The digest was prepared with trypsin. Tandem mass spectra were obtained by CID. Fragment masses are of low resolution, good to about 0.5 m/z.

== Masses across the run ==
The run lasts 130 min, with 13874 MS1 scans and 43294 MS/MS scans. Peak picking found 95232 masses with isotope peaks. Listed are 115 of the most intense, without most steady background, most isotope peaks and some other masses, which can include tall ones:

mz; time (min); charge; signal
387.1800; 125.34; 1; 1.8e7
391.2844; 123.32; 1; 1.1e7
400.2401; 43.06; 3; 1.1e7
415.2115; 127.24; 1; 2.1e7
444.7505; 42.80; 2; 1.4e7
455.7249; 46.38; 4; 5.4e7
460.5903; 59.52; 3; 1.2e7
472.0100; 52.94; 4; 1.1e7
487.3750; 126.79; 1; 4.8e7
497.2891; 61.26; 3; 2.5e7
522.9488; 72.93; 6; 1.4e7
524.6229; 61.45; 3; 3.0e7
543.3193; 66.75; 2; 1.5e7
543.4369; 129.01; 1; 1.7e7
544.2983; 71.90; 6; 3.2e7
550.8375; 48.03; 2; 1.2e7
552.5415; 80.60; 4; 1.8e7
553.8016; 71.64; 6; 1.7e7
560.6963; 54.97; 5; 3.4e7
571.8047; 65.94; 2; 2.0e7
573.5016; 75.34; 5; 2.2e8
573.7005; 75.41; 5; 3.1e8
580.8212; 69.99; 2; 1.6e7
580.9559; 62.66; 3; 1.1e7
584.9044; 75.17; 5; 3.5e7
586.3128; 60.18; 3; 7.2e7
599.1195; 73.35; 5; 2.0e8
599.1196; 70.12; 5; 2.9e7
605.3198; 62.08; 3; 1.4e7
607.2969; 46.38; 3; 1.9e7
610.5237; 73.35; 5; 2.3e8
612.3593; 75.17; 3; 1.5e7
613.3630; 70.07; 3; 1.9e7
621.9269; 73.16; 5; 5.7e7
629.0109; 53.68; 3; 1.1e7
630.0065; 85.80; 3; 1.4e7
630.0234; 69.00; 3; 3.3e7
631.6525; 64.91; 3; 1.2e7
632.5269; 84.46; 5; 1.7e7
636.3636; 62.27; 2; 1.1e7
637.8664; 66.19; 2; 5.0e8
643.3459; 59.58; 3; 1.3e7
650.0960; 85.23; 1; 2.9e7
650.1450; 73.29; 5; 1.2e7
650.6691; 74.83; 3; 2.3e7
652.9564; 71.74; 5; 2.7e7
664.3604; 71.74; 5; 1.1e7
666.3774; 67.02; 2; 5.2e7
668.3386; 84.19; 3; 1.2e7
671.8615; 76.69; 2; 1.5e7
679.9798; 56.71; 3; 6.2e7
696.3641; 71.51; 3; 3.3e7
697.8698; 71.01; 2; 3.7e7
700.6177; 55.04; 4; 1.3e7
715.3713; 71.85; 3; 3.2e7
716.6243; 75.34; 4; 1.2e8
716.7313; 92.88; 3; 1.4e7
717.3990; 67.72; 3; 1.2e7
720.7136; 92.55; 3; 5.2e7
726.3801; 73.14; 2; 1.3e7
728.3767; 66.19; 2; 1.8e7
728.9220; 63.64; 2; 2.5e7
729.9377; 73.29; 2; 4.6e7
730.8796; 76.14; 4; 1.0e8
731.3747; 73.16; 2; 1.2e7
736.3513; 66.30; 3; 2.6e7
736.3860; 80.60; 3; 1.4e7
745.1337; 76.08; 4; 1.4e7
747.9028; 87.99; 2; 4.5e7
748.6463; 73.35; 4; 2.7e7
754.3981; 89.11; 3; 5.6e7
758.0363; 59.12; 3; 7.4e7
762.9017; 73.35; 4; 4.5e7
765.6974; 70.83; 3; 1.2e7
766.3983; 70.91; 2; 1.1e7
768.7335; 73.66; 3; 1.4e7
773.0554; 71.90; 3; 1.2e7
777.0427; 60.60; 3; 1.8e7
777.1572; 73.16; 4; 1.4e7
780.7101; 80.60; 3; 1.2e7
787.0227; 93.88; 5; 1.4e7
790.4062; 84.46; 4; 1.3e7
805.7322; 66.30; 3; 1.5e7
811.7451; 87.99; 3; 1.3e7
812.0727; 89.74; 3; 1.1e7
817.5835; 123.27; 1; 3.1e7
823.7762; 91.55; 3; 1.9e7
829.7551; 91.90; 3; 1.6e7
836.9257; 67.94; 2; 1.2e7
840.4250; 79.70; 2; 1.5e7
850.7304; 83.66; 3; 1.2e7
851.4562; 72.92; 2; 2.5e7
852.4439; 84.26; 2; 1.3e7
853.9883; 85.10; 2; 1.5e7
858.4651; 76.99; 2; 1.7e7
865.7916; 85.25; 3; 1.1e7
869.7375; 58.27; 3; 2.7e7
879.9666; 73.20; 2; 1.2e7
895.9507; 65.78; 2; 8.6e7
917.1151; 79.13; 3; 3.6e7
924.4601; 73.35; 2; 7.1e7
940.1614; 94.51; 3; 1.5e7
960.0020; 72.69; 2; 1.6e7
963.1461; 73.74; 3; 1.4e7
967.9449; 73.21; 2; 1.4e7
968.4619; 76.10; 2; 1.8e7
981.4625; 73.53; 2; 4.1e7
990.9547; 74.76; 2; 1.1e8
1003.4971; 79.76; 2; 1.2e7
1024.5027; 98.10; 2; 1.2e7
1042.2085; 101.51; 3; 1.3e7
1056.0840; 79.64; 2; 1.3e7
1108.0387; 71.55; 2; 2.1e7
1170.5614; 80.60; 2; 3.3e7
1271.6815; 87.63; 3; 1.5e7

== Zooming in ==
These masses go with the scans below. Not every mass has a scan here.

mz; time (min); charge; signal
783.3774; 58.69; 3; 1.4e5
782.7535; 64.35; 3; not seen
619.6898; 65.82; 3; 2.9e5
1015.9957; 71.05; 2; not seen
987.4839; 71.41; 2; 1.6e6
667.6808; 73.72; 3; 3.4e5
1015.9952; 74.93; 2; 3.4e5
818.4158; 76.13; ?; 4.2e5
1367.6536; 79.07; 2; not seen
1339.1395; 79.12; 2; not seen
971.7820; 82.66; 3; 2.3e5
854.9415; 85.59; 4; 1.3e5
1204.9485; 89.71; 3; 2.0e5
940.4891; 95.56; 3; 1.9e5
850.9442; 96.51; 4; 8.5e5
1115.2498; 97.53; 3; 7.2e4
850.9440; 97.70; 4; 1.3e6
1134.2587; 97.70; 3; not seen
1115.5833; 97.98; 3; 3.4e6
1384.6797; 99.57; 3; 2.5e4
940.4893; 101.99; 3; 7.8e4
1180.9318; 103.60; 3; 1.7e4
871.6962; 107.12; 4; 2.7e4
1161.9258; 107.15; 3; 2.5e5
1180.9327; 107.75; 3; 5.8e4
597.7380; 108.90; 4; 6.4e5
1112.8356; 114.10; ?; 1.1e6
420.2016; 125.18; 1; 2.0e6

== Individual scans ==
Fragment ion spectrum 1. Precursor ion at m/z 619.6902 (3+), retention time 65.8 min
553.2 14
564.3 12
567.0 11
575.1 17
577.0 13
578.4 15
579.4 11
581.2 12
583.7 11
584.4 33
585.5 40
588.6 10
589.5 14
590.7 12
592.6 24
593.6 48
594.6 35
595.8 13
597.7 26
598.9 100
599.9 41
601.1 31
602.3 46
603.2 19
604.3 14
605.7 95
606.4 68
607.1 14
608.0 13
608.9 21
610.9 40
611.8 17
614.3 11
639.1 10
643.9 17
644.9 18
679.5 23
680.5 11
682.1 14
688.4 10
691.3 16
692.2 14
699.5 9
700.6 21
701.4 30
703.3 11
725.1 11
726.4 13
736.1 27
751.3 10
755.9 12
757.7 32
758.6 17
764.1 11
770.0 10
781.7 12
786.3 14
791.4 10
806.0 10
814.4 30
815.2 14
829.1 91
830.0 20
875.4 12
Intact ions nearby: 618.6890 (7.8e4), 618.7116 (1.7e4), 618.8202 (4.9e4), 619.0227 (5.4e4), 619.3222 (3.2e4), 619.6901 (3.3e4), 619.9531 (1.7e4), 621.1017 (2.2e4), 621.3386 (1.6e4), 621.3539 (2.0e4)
Ion assignments:
- 786.3: y6+
- 679.5: y12++
- 736.1: y13++
- 829.1: y15++
- 764.1: b15++
Best candidate: SLGEIAALTSKLGD[Carbamidomethyl]LRR
Estimated probability: 35%
Also possible: SLGEIAALTSK[Carbamidomethyl]LGDLRR (20%); something else (45%)

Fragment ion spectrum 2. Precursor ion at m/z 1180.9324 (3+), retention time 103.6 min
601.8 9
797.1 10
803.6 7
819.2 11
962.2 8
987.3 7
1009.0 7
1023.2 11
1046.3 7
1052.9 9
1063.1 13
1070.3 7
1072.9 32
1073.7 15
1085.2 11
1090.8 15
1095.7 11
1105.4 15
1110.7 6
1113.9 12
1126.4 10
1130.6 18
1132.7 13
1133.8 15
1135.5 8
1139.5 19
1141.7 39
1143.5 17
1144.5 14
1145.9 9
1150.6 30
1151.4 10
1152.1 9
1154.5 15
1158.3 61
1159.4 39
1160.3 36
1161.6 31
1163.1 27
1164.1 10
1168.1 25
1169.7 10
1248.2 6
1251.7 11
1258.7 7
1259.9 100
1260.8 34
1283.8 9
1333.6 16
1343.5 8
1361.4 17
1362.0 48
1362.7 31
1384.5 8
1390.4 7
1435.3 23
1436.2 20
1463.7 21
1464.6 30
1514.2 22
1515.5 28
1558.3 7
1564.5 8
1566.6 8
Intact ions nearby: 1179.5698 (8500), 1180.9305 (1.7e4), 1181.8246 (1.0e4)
Ion assignments: nothing assigned
Best candidate: unidentified

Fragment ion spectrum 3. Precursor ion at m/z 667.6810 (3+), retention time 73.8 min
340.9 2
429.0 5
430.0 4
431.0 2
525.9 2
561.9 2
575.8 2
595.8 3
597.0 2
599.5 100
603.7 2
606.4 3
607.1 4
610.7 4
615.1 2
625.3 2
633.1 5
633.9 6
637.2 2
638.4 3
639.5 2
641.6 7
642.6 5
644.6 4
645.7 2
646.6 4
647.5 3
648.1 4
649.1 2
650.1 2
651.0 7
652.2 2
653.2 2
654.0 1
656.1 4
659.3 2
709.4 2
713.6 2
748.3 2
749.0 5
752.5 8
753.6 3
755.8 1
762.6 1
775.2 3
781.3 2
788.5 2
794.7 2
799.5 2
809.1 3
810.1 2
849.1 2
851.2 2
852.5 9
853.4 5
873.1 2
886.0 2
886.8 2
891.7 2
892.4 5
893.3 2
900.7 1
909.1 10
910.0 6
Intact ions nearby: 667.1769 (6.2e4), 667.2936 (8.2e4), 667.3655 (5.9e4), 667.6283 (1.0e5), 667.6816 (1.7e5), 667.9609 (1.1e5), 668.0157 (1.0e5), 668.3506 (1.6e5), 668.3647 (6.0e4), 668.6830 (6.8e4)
Ion assignments:
- 752.5: y13++
- 809.1: y14++
- 852.5: y15++
- 909.1: y16++
Best candidate: ALLSLSEVHSLDEN[Deamidated]GLFR
Estimated probability: 55%
Also possible: something else (45%)

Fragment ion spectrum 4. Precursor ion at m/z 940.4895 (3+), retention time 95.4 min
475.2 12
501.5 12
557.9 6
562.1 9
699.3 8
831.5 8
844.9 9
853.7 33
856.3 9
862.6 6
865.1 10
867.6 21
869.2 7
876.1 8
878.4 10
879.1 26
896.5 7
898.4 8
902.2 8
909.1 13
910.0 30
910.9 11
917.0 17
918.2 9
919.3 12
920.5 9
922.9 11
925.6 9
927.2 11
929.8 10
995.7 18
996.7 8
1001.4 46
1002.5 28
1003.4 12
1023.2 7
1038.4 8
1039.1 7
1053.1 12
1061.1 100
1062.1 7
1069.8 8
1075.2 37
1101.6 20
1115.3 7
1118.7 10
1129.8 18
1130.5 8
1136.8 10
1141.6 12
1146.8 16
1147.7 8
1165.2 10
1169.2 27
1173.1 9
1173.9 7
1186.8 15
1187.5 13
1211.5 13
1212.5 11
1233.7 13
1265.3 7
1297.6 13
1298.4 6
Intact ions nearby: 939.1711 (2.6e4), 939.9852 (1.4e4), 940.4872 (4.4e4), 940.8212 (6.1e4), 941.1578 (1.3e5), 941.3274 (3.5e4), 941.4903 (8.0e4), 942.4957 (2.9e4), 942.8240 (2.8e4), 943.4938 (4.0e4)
Ion assignments:
- 475.2: y4+
- 1001.4: y9+
- 501.5: y9++
- 557.9: y10++
- 865.1: y15++
- 995.7: y17++
- 853.7: b14++
- 910.0: b15++
- 1129.8: b19++
- 1173.1: b20++
- 1002.5: y9+ iso1
Best candidate: NLEVLNFFNN[Deamidated]QIEELPTQISSLQK
Estimated probability: 20%
Also possible: NLEVLNFFNNQ[Deamidated]IEELPTQISSLQK (15%); N[Deamidated]LEVLNFFNNQIEELPTQISSLQK (15%); NLEVLN[Deamidated]FFNNQIEELPTQISSLQK (10%); something else (40%)

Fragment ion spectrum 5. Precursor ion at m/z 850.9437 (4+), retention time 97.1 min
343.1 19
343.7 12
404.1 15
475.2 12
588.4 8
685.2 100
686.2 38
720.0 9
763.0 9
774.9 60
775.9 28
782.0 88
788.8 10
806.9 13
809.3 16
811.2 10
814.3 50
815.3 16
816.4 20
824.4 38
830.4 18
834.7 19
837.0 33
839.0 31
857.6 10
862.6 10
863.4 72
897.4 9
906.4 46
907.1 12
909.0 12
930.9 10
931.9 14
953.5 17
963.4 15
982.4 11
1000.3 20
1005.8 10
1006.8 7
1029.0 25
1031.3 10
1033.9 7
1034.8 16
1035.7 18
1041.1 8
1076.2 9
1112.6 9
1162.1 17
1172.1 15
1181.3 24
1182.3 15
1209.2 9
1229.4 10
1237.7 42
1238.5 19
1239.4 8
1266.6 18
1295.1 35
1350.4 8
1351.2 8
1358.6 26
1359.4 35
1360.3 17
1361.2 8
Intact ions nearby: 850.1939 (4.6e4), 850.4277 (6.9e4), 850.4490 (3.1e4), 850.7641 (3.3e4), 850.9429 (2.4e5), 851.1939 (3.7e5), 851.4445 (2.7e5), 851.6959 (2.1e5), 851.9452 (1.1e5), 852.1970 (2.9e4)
Ion assignments:
- 404.1: y4+
- 475.2: y5+
- 588.4: y6+
- 685.2: y7+
- 814.3: y8+
- 953.5: y18++
- 1005.8: y27+++
- 1034.8: y28+++
- 834.7: b15++
- 1112.6: b20++
- 1237.7: b22++
- 863.4: b23+++
- 1358.6: b24++
- 906.4: b24+++
- 1172.1: b21-H2O++
- 1181.3: b21++ or y22-H2O++
- 686.2: y7+ iso1
- 815.3: y8+ iso1
Best candidate: EGISQEALH[Carbamidomethyl]TQMLTAVQEISHLIEPLASAAR
Estimated probability: 25%
Also possible: EGISQEALHTQM[Carbamidomethyl]LTAVQEISHLIEPLASAAR (10%); [Carbamidomethyl]-EGISQEALHTQMLTAVQEISHLIEPLASAAR (10%); EGISQEALHTQMLTAVQEISH[Carbamidomethyl]LIEPLASAAR (10%); something else (45%)

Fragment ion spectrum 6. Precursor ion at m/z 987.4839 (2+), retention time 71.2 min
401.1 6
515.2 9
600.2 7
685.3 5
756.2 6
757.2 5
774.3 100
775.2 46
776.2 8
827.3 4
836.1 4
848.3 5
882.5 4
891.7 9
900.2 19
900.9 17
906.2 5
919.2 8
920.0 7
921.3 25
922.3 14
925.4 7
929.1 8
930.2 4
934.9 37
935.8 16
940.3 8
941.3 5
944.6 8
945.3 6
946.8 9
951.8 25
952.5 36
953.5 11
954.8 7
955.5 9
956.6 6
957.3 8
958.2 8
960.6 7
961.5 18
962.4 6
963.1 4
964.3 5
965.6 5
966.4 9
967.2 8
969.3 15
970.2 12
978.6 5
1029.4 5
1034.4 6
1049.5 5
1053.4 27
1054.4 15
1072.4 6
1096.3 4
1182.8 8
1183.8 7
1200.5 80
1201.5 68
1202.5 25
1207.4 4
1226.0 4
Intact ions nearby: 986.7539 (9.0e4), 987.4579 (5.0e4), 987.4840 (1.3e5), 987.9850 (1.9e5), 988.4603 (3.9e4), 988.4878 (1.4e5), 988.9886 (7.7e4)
Ion assignments:
- 774.3: y8+
- 921.3: y9+
- 1034.4: y10+
- 940.3: b8+
- 1053.4: b9+
- 1200.5: b10+
- 929.1: b17++
- 756.2: y8-H2O+
- 775.2: y8+ iso1
- 941.3: b8+ iso1
- 1054.4: b9+ iso1
- 1201.5: b10+ iso1
Best candidate: FLLDHQGELFPSTDAQGV
Estimated probability: 90%
Also possible: none

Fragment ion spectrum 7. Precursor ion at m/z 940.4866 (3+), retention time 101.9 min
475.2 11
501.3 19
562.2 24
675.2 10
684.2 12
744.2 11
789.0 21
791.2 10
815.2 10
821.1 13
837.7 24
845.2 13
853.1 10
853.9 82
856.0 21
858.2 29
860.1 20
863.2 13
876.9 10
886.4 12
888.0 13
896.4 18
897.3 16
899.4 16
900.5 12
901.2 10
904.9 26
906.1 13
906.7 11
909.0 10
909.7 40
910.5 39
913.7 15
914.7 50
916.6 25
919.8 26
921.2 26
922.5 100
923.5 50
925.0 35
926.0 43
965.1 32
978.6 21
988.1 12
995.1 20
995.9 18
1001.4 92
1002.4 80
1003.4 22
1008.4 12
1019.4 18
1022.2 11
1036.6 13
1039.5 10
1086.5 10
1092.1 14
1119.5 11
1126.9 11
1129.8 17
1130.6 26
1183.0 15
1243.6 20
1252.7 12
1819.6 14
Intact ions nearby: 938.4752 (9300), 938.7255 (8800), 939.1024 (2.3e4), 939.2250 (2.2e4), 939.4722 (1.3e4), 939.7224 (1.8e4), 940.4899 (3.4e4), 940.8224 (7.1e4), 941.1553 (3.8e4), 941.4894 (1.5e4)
Ion assignments:
- 475.2: y4+
- 562.2: y5+
- 675.2: y6+
- 1001.4: y9+
- 501.3: y9++
- 1243.6: y11+
- 921.2: y16++
- 995.1: y17++
- 1183.0: y20++
- 684.2: b6+
- 978.6: b8+
- 789.0: b13++
- 853.9: b14++
- 909.7: b15++
- 1129.8: b19++
- 886.4: y8-H2O+
Best candidate: NLEVLN[Deamidated]FFNNQIEELPTQISSLQK
Estimated probability: 50%
Also possible: N[Deamidated]LEVLNFFNNQIEELPTQISSLQK (30%); something else (20%)

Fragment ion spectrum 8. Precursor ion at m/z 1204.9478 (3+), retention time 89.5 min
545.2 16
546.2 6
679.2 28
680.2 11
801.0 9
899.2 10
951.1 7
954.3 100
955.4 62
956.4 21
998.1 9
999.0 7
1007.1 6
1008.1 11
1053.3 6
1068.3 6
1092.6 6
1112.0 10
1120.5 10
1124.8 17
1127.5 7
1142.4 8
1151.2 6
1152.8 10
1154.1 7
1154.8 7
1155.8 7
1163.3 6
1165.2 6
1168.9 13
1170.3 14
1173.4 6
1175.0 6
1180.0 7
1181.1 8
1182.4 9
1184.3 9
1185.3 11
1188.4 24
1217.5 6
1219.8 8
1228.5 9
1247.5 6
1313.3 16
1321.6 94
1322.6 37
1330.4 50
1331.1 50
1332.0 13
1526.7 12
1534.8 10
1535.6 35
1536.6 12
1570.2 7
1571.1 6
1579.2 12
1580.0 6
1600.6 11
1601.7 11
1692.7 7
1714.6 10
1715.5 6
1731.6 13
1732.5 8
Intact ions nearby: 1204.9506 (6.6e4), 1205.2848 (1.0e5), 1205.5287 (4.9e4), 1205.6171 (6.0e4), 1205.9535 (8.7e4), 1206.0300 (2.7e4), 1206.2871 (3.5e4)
Ion assignments:
- 545.2: y5+
- 954.3: y9+
- 1053.3: y10+
- 1600.6: y15+
- 801.0: y15++
- 1714.6: y16+
- 1007.1: b20++
- 1120.5: b22++
- 1330.4: b26++
- 1534.8: b30++
- 998.1: b20-H2O++
- 1228.5: b24-NH3++ or b24-H2O++
- 1321.6: b26-NH3++ or b26-H2O++
- 546.2: y5+ iso1
- 955.4: y9+ iso1
- 1601.7: y15+ iso1
- 1715.5: y16+ iso1
Best candidate: RAATAPLLEAVDNLSAFASNPEFSSVPAQISPEGR
Estimated probability: 60%
Also possible: something else (40%)

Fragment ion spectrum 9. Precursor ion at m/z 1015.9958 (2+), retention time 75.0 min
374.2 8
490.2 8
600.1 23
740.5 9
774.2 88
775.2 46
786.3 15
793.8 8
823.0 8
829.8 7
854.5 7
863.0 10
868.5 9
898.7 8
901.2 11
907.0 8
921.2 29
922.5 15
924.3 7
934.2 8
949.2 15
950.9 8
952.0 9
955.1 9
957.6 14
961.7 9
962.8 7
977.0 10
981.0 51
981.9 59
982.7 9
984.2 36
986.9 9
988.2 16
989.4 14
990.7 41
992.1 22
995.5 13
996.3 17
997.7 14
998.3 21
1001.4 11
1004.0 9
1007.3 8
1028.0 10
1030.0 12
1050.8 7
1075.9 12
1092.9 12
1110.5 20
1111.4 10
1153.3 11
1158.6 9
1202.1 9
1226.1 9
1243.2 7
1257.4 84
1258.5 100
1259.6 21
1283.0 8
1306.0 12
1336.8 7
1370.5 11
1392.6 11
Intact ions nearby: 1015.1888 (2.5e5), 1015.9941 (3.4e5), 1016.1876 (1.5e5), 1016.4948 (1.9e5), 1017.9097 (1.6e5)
Ion assignments:
- 374.2: y4+
- 774.2: y8+
- 921.2: y9+
- 1110.5: b9+
- 1257.4: b10+
- 1336.8: b11-H2O+
- 775.2: y8+ iso1
- 1111.4: b9+ iso1
Best candidate: [Carbamidomethyl]-FLLDHQGELFPSTDAQGV
Estimated probability: 30%
Also possible: something else (70%)

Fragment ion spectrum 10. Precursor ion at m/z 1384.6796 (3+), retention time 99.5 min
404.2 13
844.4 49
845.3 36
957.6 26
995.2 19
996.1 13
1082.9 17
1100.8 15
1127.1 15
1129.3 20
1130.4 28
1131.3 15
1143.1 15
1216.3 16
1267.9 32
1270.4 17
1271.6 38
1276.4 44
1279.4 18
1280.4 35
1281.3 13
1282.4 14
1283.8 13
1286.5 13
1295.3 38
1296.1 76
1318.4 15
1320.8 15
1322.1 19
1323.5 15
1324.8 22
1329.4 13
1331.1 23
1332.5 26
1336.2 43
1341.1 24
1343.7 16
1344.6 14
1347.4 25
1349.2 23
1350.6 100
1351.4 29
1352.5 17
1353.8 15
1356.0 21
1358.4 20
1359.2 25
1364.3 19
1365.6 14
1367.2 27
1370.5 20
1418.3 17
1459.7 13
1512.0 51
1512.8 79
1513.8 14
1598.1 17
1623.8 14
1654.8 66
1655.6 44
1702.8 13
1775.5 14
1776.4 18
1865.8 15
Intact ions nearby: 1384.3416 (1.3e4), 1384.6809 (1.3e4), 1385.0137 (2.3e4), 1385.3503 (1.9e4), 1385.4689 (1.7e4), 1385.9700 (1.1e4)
Ion assignments:
- 404.2: y4+
- 844.4: y8+
- 957.6: y9+
- 1216.3: y22++
- 1512.0: y27++
- 1775.5: y32++
- 1129.3: b10+
- 1598.1: b28++
- 1654.8: b29++
- 1702.8: b30++ or b15-H2O+
Best candidate: NNIEMVEEGISTC[Carbamidomethyl]ENLQDFLLSSNSLQQLPETIGSLK via the M+1 peak
Estimated probability: 25%
Also possible: NNIEMVEEGISTC[Carbamidomethyl]ENLQDFLLSSN[Deamidated]SLQQLPETIGSLK (10%); NNIEMVEEGISTC[Carbamidomethyl]ENLQDFLLSSNSLQ[Deamidated]QLPETIGSLK (5%); NNIEMVEEGISTC[Carbamidomethyl]ENLQDFLLSSNSLQQ[Deamidated]LPETIGSLK (5%); something else (55%)

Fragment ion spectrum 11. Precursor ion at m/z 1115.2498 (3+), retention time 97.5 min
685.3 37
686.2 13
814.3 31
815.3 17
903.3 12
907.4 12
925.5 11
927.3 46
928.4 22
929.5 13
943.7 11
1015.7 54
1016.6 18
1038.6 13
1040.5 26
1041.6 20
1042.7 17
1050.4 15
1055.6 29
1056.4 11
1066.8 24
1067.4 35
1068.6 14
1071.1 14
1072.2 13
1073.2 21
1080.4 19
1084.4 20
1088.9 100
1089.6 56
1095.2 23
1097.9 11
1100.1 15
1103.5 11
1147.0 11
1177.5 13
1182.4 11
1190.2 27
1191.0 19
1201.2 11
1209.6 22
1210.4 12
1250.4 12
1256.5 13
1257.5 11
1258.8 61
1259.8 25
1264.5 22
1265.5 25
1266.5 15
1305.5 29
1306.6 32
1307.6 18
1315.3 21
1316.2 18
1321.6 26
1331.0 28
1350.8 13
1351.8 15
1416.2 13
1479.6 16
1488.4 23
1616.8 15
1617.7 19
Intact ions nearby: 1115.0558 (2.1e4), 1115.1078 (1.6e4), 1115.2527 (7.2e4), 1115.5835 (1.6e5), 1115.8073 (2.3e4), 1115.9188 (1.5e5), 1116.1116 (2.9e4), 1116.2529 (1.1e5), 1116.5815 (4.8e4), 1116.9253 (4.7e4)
Ion assignments:
- 685.3: y7+
- 814.3: y8+
- 927.3: y9+
- 1040.5: y10+
- 1264.5: y12+
- 1190.2: y22++
- 1258.8: y23++
- 1315.3: y24++
- 1350.8: y25++
- 1015.7: y28+++
- 1265.5: b23++
- 1177.5: y11+ or b11-NH3+
- 686.2: y7+ iso1
- 815.3: y8+ iso1
- 928.4: y9+ iso1
- 1041.6: y10+ iso1
Best candidate: EGISQEALHTQMLTAVQEISHLIEPLASAAR
Estimated probability: 90%
Also possible: none

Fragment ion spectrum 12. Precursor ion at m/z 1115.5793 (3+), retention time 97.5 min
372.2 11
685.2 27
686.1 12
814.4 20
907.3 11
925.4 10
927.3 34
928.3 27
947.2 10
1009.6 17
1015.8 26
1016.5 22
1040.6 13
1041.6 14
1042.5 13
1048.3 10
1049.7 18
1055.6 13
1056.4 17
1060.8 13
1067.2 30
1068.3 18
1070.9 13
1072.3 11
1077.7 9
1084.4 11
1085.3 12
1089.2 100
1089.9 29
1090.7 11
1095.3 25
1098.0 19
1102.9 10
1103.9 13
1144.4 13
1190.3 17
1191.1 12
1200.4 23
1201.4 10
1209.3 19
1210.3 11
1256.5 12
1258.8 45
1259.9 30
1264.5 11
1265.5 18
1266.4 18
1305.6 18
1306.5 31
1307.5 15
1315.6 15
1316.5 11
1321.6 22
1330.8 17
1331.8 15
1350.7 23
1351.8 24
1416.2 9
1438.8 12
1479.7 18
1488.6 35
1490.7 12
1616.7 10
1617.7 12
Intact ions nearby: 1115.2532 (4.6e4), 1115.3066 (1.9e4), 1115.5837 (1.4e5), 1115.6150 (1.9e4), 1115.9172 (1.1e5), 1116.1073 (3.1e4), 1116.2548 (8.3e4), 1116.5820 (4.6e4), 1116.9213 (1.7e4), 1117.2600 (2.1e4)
Ion assignments:
- 685.2: y7+
- 814.4: y8+
- 927.3: y9+
- 1264.5: y12+
- 1190.3: y22++
- 1258.8: y23++
- 1315.6: y24++
- 1350.7: y25++
- 1479.7: y27++
- 1072.3: y30+++
- 1084.4: b20++
- 1209.3: b22++
- 1265.5: b23++
- 1488.6: y14-H2O+
- 947.2: b9-H2O+
- 1048.3: b10-H2O+
- 1256.5: b23-H2O++
- 1040.6: y10+ or b19++
- 1306.5: y24-H2O++ or y24-NH3++
- 686.1: y7+ iso1
Best candidate: EGISQEALHTQMLTAVQEISHLIEPLASAAR via the M+1 peak
Estimated probability: 55%
Also possible: EGISQEALHTQMLTAVQ[Deamidated]EISHLIEPLASAAR (20%); EGISQ[Deamidated]EALHTQMLTAVQEISHLIEPLASAAR (5%); something else (20%)

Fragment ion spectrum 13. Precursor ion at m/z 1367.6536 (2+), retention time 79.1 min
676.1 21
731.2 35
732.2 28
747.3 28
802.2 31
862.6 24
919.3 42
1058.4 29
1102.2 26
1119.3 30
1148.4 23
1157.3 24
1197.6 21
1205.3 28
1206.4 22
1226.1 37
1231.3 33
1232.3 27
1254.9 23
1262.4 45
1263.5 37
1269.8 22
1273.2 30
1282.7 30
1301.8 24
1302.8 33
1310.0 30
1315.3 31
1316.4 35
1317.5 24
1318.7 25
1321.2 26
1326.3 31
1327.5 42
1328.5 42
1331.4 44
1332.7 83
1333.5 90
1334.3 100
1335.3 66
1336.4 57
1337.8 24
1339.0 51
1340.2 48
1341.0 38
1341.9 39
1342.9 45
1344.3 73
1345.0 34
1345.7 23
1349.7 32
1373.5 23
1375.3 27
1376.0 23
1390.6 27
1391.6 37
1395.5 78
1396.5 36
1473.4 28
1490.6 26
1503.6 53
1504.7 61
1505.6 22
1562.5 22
Ion assignments: nothing assigned
Best candidate: none found

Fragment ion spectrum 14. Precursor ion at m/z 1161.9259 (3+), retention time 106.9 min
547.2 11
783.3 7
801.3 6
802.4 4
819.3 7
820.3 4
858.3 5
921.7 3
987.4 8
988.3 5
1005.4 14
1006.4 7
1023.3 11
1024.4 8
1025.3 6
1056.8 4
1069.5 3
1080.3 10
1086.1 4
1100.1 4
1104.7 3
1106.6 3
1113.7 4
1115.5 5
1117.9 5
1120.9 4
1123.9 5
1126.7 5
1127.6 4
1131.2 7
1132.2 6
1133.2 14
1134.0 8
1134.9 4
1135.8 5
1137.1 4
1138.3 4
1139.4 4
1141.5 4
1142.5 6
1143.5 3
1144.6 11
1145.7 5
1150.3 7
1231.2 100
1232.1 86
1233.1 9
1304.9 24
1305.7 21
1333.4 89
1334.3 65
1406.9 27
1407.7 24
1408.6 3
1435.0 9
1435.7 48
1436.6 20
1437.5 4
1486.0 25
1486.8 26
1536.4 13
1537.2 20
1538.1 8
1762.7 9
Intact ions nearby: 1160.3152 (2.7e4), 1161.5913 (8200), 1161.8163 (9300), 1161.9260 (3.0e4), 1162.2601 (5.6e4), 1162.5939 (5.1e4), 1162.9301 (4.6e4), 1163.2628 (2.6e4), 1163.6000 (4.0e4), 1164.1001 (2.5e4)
Ion assignments:
- 1104.7: y22++
- 1133.2: y23++
- 1231.2: y25++
- 1304.9: y26++
- 1333.4: y27++
- 1406.9: y28++
- 1435.0: y29++
- 1486.0: y30++
- 819.3: b8+
- 1023.3: b10+
- 1762.7: y17-H2O+
- 801.3: b8-H2O+
- 858.3: b9-H2O+
- 1005.4: b10-H2O+
- 1536.4: y31++ or y15+
- 820.3: b8+ iso1
- 1006.4: b10-H2O+ iso1
- 1024.4: b10+ iso1
Best candidate: LDALTTGFGFPVGAATLADEVGVDVAQHVAEDLGK
Estimated probability: 90%
Also possible: none

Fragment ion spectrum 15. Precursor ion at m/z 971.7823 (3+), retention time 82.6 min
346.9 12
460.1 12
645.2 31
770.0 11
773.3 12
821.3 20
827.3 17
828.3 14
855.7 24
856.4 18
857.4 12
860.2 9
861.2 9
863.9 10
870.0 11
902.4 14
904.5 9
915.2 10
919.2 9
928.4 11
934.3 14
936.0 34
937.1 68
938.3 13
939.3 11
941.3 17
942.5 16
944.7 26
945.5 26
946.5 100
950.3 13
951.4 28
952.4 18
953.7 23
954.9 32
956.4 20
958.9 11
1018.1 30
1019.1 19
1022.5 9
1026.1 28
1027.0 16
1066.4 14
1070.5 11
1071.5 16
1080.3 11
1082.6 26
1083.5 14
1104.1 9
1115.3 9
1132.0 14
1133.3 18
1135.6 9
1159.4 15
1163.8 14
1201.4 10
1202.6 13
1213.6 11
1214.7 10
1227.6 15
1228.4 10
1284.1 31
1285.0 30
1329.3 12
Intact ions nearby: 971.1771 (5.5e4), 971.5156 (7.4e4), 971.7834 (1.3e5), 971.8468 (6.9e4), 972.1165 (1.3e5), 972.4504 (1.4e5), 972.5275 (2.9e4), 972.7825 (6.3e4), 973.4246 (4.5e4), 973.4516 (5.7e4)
Ion assignments:
- 460.1: y4+
- 645.2: y6+
- 773.3: y7+
- 902.4: y8+
- 1159.4: y10+
- 1022.5: y18++
- 1104.1: y19++
- 821.3: b14++
- 1163.8: b20++
- 1227.6: b21++
- 1284.1: b22++
- 951.4: b8-H2O+
- 952.4: b8-H2O+ iso1
Best candidate: FQDTSQYVC[Carbamidomethyl]AELQALEQEQGQIDGR
Estimated probability: 90%
Also possible: none

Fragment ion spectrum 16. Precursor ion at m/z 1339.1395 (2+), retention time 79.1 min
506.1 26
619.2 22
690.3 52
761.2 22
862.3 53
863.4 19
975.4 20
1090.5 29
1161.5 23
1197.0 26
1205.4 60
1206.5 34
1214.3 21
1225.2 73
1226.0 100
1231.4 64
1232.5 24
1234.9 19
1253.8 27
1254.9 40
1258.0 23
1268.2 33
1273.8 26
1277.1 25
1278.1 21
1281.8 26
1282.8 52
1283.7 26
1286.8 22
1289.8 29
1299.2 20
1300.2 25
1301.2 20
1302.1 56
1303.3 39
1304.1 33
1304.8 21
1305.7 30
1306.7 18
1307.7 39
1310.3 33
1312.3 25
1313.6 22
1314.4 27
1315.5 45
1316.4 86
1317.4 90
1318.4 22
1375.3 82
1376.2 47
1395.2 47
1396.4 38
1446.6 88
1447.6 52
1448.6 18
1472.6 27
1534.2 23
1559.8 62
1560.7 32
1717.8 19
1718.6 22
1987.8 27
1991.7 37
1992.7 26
Ion assignments:
- 506.1: y4+
- 619.2: y5+
- 690.3: y6+
- 761.2: y7+
- 862.3: y8+
- 975.4: y9+
- 1090.5: y10+
- 1205.4: y11+
- 1446.6: y13+
- 1559.8: y14+
- 1717.8: y16+
- 1991.7: y18+
- 1161.5: y21++
- 1197.0: y22++
- 1231.4: b12+
- 1472.6: b14+
- 1987.8: b19+
- 1214.3: b12-NH3+
- 863.4: y8+ iso1
- 1206.5: y11+ iso1
- 1232.5: b12+ iso1
- 1447.6: y13+ iso1
- 1560.7: y14+ iso1
- 1718.6: y16+ iso1
- 1992.7: y18+ iso1
Best candidate: AVNAC[Carbamidomethyl]GINC[Carbamidomethyl]SALLQDDITAAIQC[Carbamidomethyl]AK
Estimated probability: 99%
Also possible: none

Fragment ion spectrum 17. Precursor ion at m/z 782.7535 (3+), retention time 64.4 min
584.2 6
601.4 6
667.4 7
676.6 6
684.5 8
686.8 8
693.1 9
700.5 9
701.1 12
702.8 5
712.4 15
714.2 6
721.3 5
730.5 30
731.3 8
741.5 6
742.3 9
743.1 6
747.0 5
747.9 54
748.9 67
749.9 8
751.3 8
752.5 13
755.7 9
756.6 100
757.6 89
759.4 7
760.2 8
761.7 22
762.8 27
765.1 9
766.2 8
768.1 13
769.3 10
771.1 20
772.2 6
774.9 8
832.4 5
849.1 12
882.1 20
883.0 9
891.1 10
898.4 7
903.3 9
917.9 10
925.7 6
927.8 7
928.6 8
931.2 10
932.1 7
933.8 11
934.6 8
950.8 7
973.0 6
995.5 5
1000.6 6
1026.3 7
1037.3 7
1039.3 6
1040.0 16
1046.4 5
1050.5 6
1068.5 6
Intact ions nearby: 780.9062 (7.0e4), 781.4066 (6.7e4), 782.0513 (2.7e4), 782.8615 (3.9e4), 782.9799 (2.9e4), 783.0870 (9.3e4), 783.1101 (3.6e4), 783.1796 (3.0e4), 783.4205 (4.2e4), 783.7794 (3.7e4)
Ion assignments:
- 832.4: y7+
- 882.1: y16++
- 584.2: b5+
- 748.9: b14-H2O++
Best candidate: FVTHVSDWGSLATISTIKEVR
Estimated probability: 90%
Also possible: none

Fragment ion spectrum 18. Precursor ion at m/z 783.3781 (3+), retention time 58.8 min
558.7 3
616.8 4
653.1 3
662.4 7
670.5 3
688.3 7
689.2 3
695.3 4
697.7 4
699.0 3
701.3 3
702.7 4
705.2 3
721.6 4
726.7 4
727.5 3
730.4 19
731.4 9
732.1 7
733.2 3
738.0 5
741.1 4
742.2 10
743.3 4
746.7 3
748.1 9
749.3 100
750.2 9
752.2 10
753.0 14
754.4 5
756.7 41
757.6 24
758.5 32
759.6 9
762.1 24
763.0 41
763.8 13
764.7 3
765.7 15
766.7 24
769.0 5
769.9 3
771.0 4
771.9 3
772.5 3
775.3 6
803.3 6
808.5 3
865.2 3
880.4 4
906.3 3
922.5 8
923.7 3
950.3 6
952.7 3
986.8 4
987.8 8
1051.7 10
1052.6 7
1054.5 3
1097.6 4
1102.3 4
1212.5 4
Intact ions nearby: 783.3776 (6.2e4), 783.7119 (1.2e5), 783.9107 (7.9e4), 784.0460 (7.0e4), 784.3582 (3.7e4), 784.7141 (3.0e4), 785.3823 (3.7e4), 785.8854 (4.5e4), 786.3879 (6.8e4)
Ion assignments:
- 922.5: y17++
- 1051.7: y19++
- 752.2: y14++ or b14++
Best candidate: M[Oxidation]VEEGHFAAEDIASRVESLNK
Estimated probability: 90%
Also possible: none

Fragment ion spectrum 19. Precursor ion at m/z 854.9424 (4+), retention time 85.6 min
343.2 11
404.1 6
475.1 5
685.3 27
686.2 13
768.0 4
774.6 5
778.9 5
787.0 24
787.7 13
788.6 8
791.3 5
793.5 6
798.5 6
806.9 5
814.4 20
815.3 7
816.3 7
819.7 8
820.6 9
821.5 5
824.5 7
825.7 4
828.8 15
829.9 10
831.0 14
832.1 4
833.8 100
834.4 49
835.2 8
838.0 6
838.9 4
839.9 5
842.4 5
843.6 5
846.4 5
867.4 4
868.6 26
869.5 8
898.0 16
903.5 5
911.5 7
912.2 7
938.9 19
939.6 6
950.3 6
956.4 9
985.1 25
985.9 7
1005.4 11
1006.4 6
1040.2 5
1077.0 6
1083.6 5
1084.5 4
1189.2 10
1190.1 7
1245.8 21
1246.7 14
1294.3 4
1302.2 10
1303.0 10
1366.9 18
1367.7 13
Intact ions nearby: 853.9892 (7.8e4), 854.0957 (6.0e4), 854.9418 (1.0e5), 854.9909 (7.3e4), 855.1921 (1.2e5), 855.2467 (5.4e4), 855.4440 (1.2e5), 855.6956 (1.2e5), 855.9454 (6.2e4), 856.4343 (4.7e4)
Ion assignments: nothing assigned
Best candidate: unassigned

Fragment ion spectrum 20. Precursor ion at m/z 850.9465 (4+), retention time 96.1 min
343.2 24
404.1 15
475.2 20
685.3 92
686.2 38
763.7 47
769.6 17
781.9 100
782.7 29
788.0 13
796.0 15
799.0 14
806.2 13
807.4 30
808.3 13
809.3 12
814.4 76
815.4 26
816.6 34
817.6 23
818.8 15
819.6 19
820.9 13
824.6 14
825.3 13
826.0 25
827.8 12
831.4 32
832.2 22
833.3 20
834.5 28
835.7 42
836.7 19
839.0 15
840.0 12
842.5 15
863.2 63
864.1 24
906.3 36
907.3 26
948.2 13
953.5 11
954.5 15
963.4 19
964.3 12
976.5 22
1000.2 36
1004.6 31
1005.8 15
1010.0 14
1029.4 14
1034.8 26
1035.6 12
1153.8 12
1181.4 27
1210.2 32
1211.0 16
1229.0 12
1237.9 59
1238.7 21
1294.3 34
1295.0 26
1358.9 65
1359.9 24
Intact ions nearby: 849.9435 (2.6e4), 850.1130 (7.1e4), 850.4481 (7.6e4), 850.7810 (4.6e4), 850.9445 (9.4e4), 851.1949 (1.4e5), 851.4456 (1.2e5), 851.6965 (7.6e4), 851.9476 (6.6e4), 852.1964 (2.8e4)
Ion assignments:
- 404.1: y4+
- 475.2: y5+
- 685.3: y7+
- 343.2: y7++
- 814.4: y8+
- 953.5: y18++
- 1010.0: y19++
- 1034.8: y28+++
- 799.0: b14++
- 834.5: b15++
- 948.2: b17++
- 1237.9: b22++
- 1294.3: b23++
- 863.2: b23+++
- 1358.9: b24++
- 906.3: b24+++
- 976.5: b26+++
- 1000.2: b27+++
- 1181.4: b21++ or y22-H2O++
- 686.2: y7+ iso1
- 815.4: y8+ iso1
Best candidate: EGISQEALH[Carbamidomethyl]TQMLTAVQEISHLIEPLASAAR
Estimated probability: 15%
Also possible: EGISQE[Carbamidomethyl]ALHTQMLTAVQEISHLIEPLASAAR (5%); E[Carbamidomethyl]GISQEALHTQMLTAVQEISHLIEPLASAAR (5%); something else (75%)

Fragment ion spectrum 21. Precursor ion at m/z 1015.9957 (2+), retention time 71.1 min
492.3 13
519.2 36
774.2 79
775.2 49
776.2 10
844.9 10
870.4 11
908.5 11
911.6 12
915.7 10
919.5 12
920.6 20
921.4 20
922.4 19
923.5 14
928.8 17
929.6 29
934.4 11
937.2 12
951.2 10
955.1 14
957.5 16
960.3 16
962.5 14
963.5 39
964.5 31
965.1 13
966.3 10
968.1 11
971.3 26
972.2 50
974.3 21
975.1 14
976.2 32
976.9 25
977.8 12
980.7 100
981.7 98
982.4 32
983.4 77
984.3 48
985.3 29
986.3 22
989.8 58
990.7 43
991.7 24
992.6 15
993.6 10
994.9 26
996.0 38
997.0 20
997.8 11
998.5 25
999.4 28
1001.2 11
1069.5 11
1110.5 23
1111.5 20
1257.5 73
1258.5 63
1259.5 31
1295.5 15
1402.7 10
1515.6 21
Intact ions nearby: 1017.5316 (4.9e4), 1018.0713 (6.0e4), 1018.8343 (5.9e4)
Ion assignments:
- 774.2: y8+
- 921.4: y9+
- 1110.5: b9+
- 1257.5: b10+
- 775.2: y8+ iso1
- 1111.5: b9+ iso1
- 1258.5: b10+ iso1
Best candidate: [Carbamidomethyl]-FLLDHQGELFPSTDAQGV
Estimated probability: 25%
Also possible: FLLDH[Carbamidomethyl]QGELFPSTDAQGV (5%); FLLDHQGE[Carbamidomethyl]LFPSTDAQGV (5%); something else (65%)

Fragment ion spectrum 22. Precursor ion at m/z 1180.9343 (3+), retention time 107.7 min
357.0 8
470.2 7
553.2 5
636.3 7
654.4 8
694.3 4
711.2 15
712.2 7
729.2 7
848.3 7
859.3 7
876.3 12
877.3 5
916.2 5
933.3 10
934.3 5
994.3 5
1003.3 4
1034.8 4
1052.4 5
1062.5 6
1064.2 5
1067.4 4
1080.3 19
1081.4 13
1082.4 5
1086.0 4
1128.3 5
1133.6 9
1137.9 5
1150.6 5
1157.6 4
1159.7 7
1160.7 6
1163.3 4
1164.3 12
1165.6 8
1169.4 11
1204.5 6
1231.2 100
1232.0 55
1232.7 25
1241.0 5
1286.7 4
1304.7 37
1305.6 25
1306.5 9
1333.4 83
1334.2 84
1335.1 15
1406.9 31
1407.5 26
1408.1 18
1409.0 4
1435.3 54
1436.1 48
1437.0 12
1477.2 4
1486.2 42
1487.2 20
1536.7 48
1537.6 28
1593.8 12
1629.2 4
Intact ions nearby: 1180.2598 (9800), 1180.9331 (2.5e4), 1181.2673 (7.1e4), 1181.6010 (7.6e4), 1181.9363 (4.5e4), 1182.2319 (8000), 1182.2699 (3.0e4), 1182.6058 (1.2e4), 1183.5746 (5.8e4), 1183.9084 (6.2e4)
Ion assignments:
- 1067.4: y10+
- 1536.7: y15+
- 1231.2: y25++
- 1304.7: y26++
- 1333.4: y27++
- 1406.9: y28++
- 1435.3: y29++
- 1486.2: y30++
- 1086.0: y33+++
- 357.0: b3+
- 470.2: b4+
- 729.2: b7+
- 876.3: b8+
- 933.3: b9+
- 1080.3: b10+
- 553.2: b5-H2O+
- 654.4: b6-H2O+
- 711.2: b7-H2O+
- 712.2: b7-H2O+ iso1
- 877.3: b8+ iso1
- 934.3: b9+ iso1
- 1081.4: b10+ iso1
- 1537.6: y15+ iso1
Best candidate: [Carbamidomethyl]-LDALTTGFGFPVGAATLADEVGVDVAQHVAEDLGK
Estimated probability: 35%
Also possible: something else (65%)

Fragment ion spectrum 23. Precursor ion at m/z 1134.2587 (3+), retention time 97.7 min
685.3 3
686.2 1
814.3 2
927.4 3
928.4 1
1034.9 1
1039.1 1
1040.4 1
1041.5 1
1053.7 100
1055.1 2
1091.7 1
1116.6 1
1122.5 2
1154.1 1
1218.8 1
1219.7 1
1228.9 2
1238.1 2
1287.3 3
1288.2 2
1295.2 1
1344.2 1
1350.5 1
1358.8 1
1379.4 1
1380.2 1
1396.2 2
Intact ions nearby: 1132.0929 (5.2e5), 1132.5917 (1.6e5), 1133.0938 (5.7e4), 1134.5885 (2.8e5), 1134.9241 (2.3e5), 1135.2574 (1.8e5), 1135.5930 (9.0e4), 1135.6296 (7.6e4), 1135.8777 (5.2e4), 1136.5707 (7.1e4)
Ion assignments:
- 685.3: y7+
- 927.4: y9+
- 1287.3: y23++
- 1238.1: b22++
- 686.2: y7+ iso1
- 928.4: y9+ iso1
Best candidate: EGISQEALHTQMLTAVQEISH[Carbamidomethyl]LIEPLASAAR
Estimated probability: 15%
Also possible: EGISQEALHTQMLTAVQE[Carbamidomethyl]ISHLIEPLASAAR (5%); EGISQEALHTQM[Carbamidomethyl]LTAVQEISHLIEPLASAAR (5%); something else (75%)

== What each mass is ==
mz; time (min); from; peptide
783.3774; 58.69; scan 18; M[Oxidation]VEEGHFAAEDIASRVESLNK
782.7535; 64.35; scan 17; FVTHVSDWGSLATISTIKEVR
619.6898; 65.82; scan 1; SLGEIAALTSKLGD[Carbamidomethyl]LRR (only a guess)
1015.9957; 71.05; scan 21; [Carbamidomethyl]-FLLDHQGELFPSTDAQGV (only a guess)
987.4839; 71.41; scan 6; FLLDHQGELFPSTDAQGV
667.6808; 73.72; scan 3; ALLSLSEVHSLDEN[Deamidated]GLFR (uncertain)
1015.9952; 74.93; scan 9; [Carbamidomethyl]-FLLDHQGELFPSTDAQGV (only a guess)
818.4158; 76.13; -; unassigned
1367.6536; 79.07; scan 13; unassigned
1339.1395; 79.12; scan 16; AVNAC[Carbamidomethyl]GINC[Carbamidomethyl]SALLQDDITAAIQC[Carbamidomethyl]AK
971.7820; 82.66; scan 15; FQDTSQYVC[Carbamidomethyl]AELQALEQEQGQIDGR
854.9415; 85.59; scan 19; unassigned
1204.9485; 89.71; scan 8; RAATAPLLEAVDNLSAFASNPEFSSVPAQISPEGR (uncertain)
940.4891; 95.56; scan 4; NLEVLNFFNN[Deamidated]QIEELPTQISSLQK (only a guess)
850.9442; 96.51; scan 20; EGISQEALH[Carbamidomethyl]TQMLTAVQEISHLIEPLASAAR (only a guess)
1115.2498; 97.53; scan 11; EGISQEALHTQMLTAVQEISHLIEPLASAAR
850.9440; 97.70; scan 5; EGISQEALH[Carbamidomethyl]TQMLTAVQEISHLIEPLASAAR (only a guess)
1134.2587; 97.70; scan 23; EGISQEALHTQMLTAVQEISH[Carbamidomethyl]LIEPLASAAR (only a guess)
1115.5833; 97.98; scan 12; EGISQEALHTQMLTAVQEISHLIEPLASAAR via the M+1 peak (uncertain)
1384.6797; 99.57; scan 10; NNIEMVEEGISTC[Carbamidomethyl]ENLQDFLLSSNSLQQLPETIGSLK via the M+1 peak (only a guess)
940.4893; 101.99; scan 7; NLEVLN[Deamidated]FFNNQIEELPTQISSLQK (site uncertain)
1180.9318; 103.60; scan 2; unassigned
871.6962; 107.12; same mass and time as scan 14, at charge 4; LDALTTGFGFPVGAATLADEVGVDVAQHVAEDLGK
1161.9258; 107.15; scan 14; LDALTTGFGFPVGAATLADEVGVDVAQHVAEDLGK
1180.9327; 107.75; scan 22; [Carbamidomethyl]-LDALTTGFGFPVGAATLADEVGVDVAQHVAEDLGK (only a guess)
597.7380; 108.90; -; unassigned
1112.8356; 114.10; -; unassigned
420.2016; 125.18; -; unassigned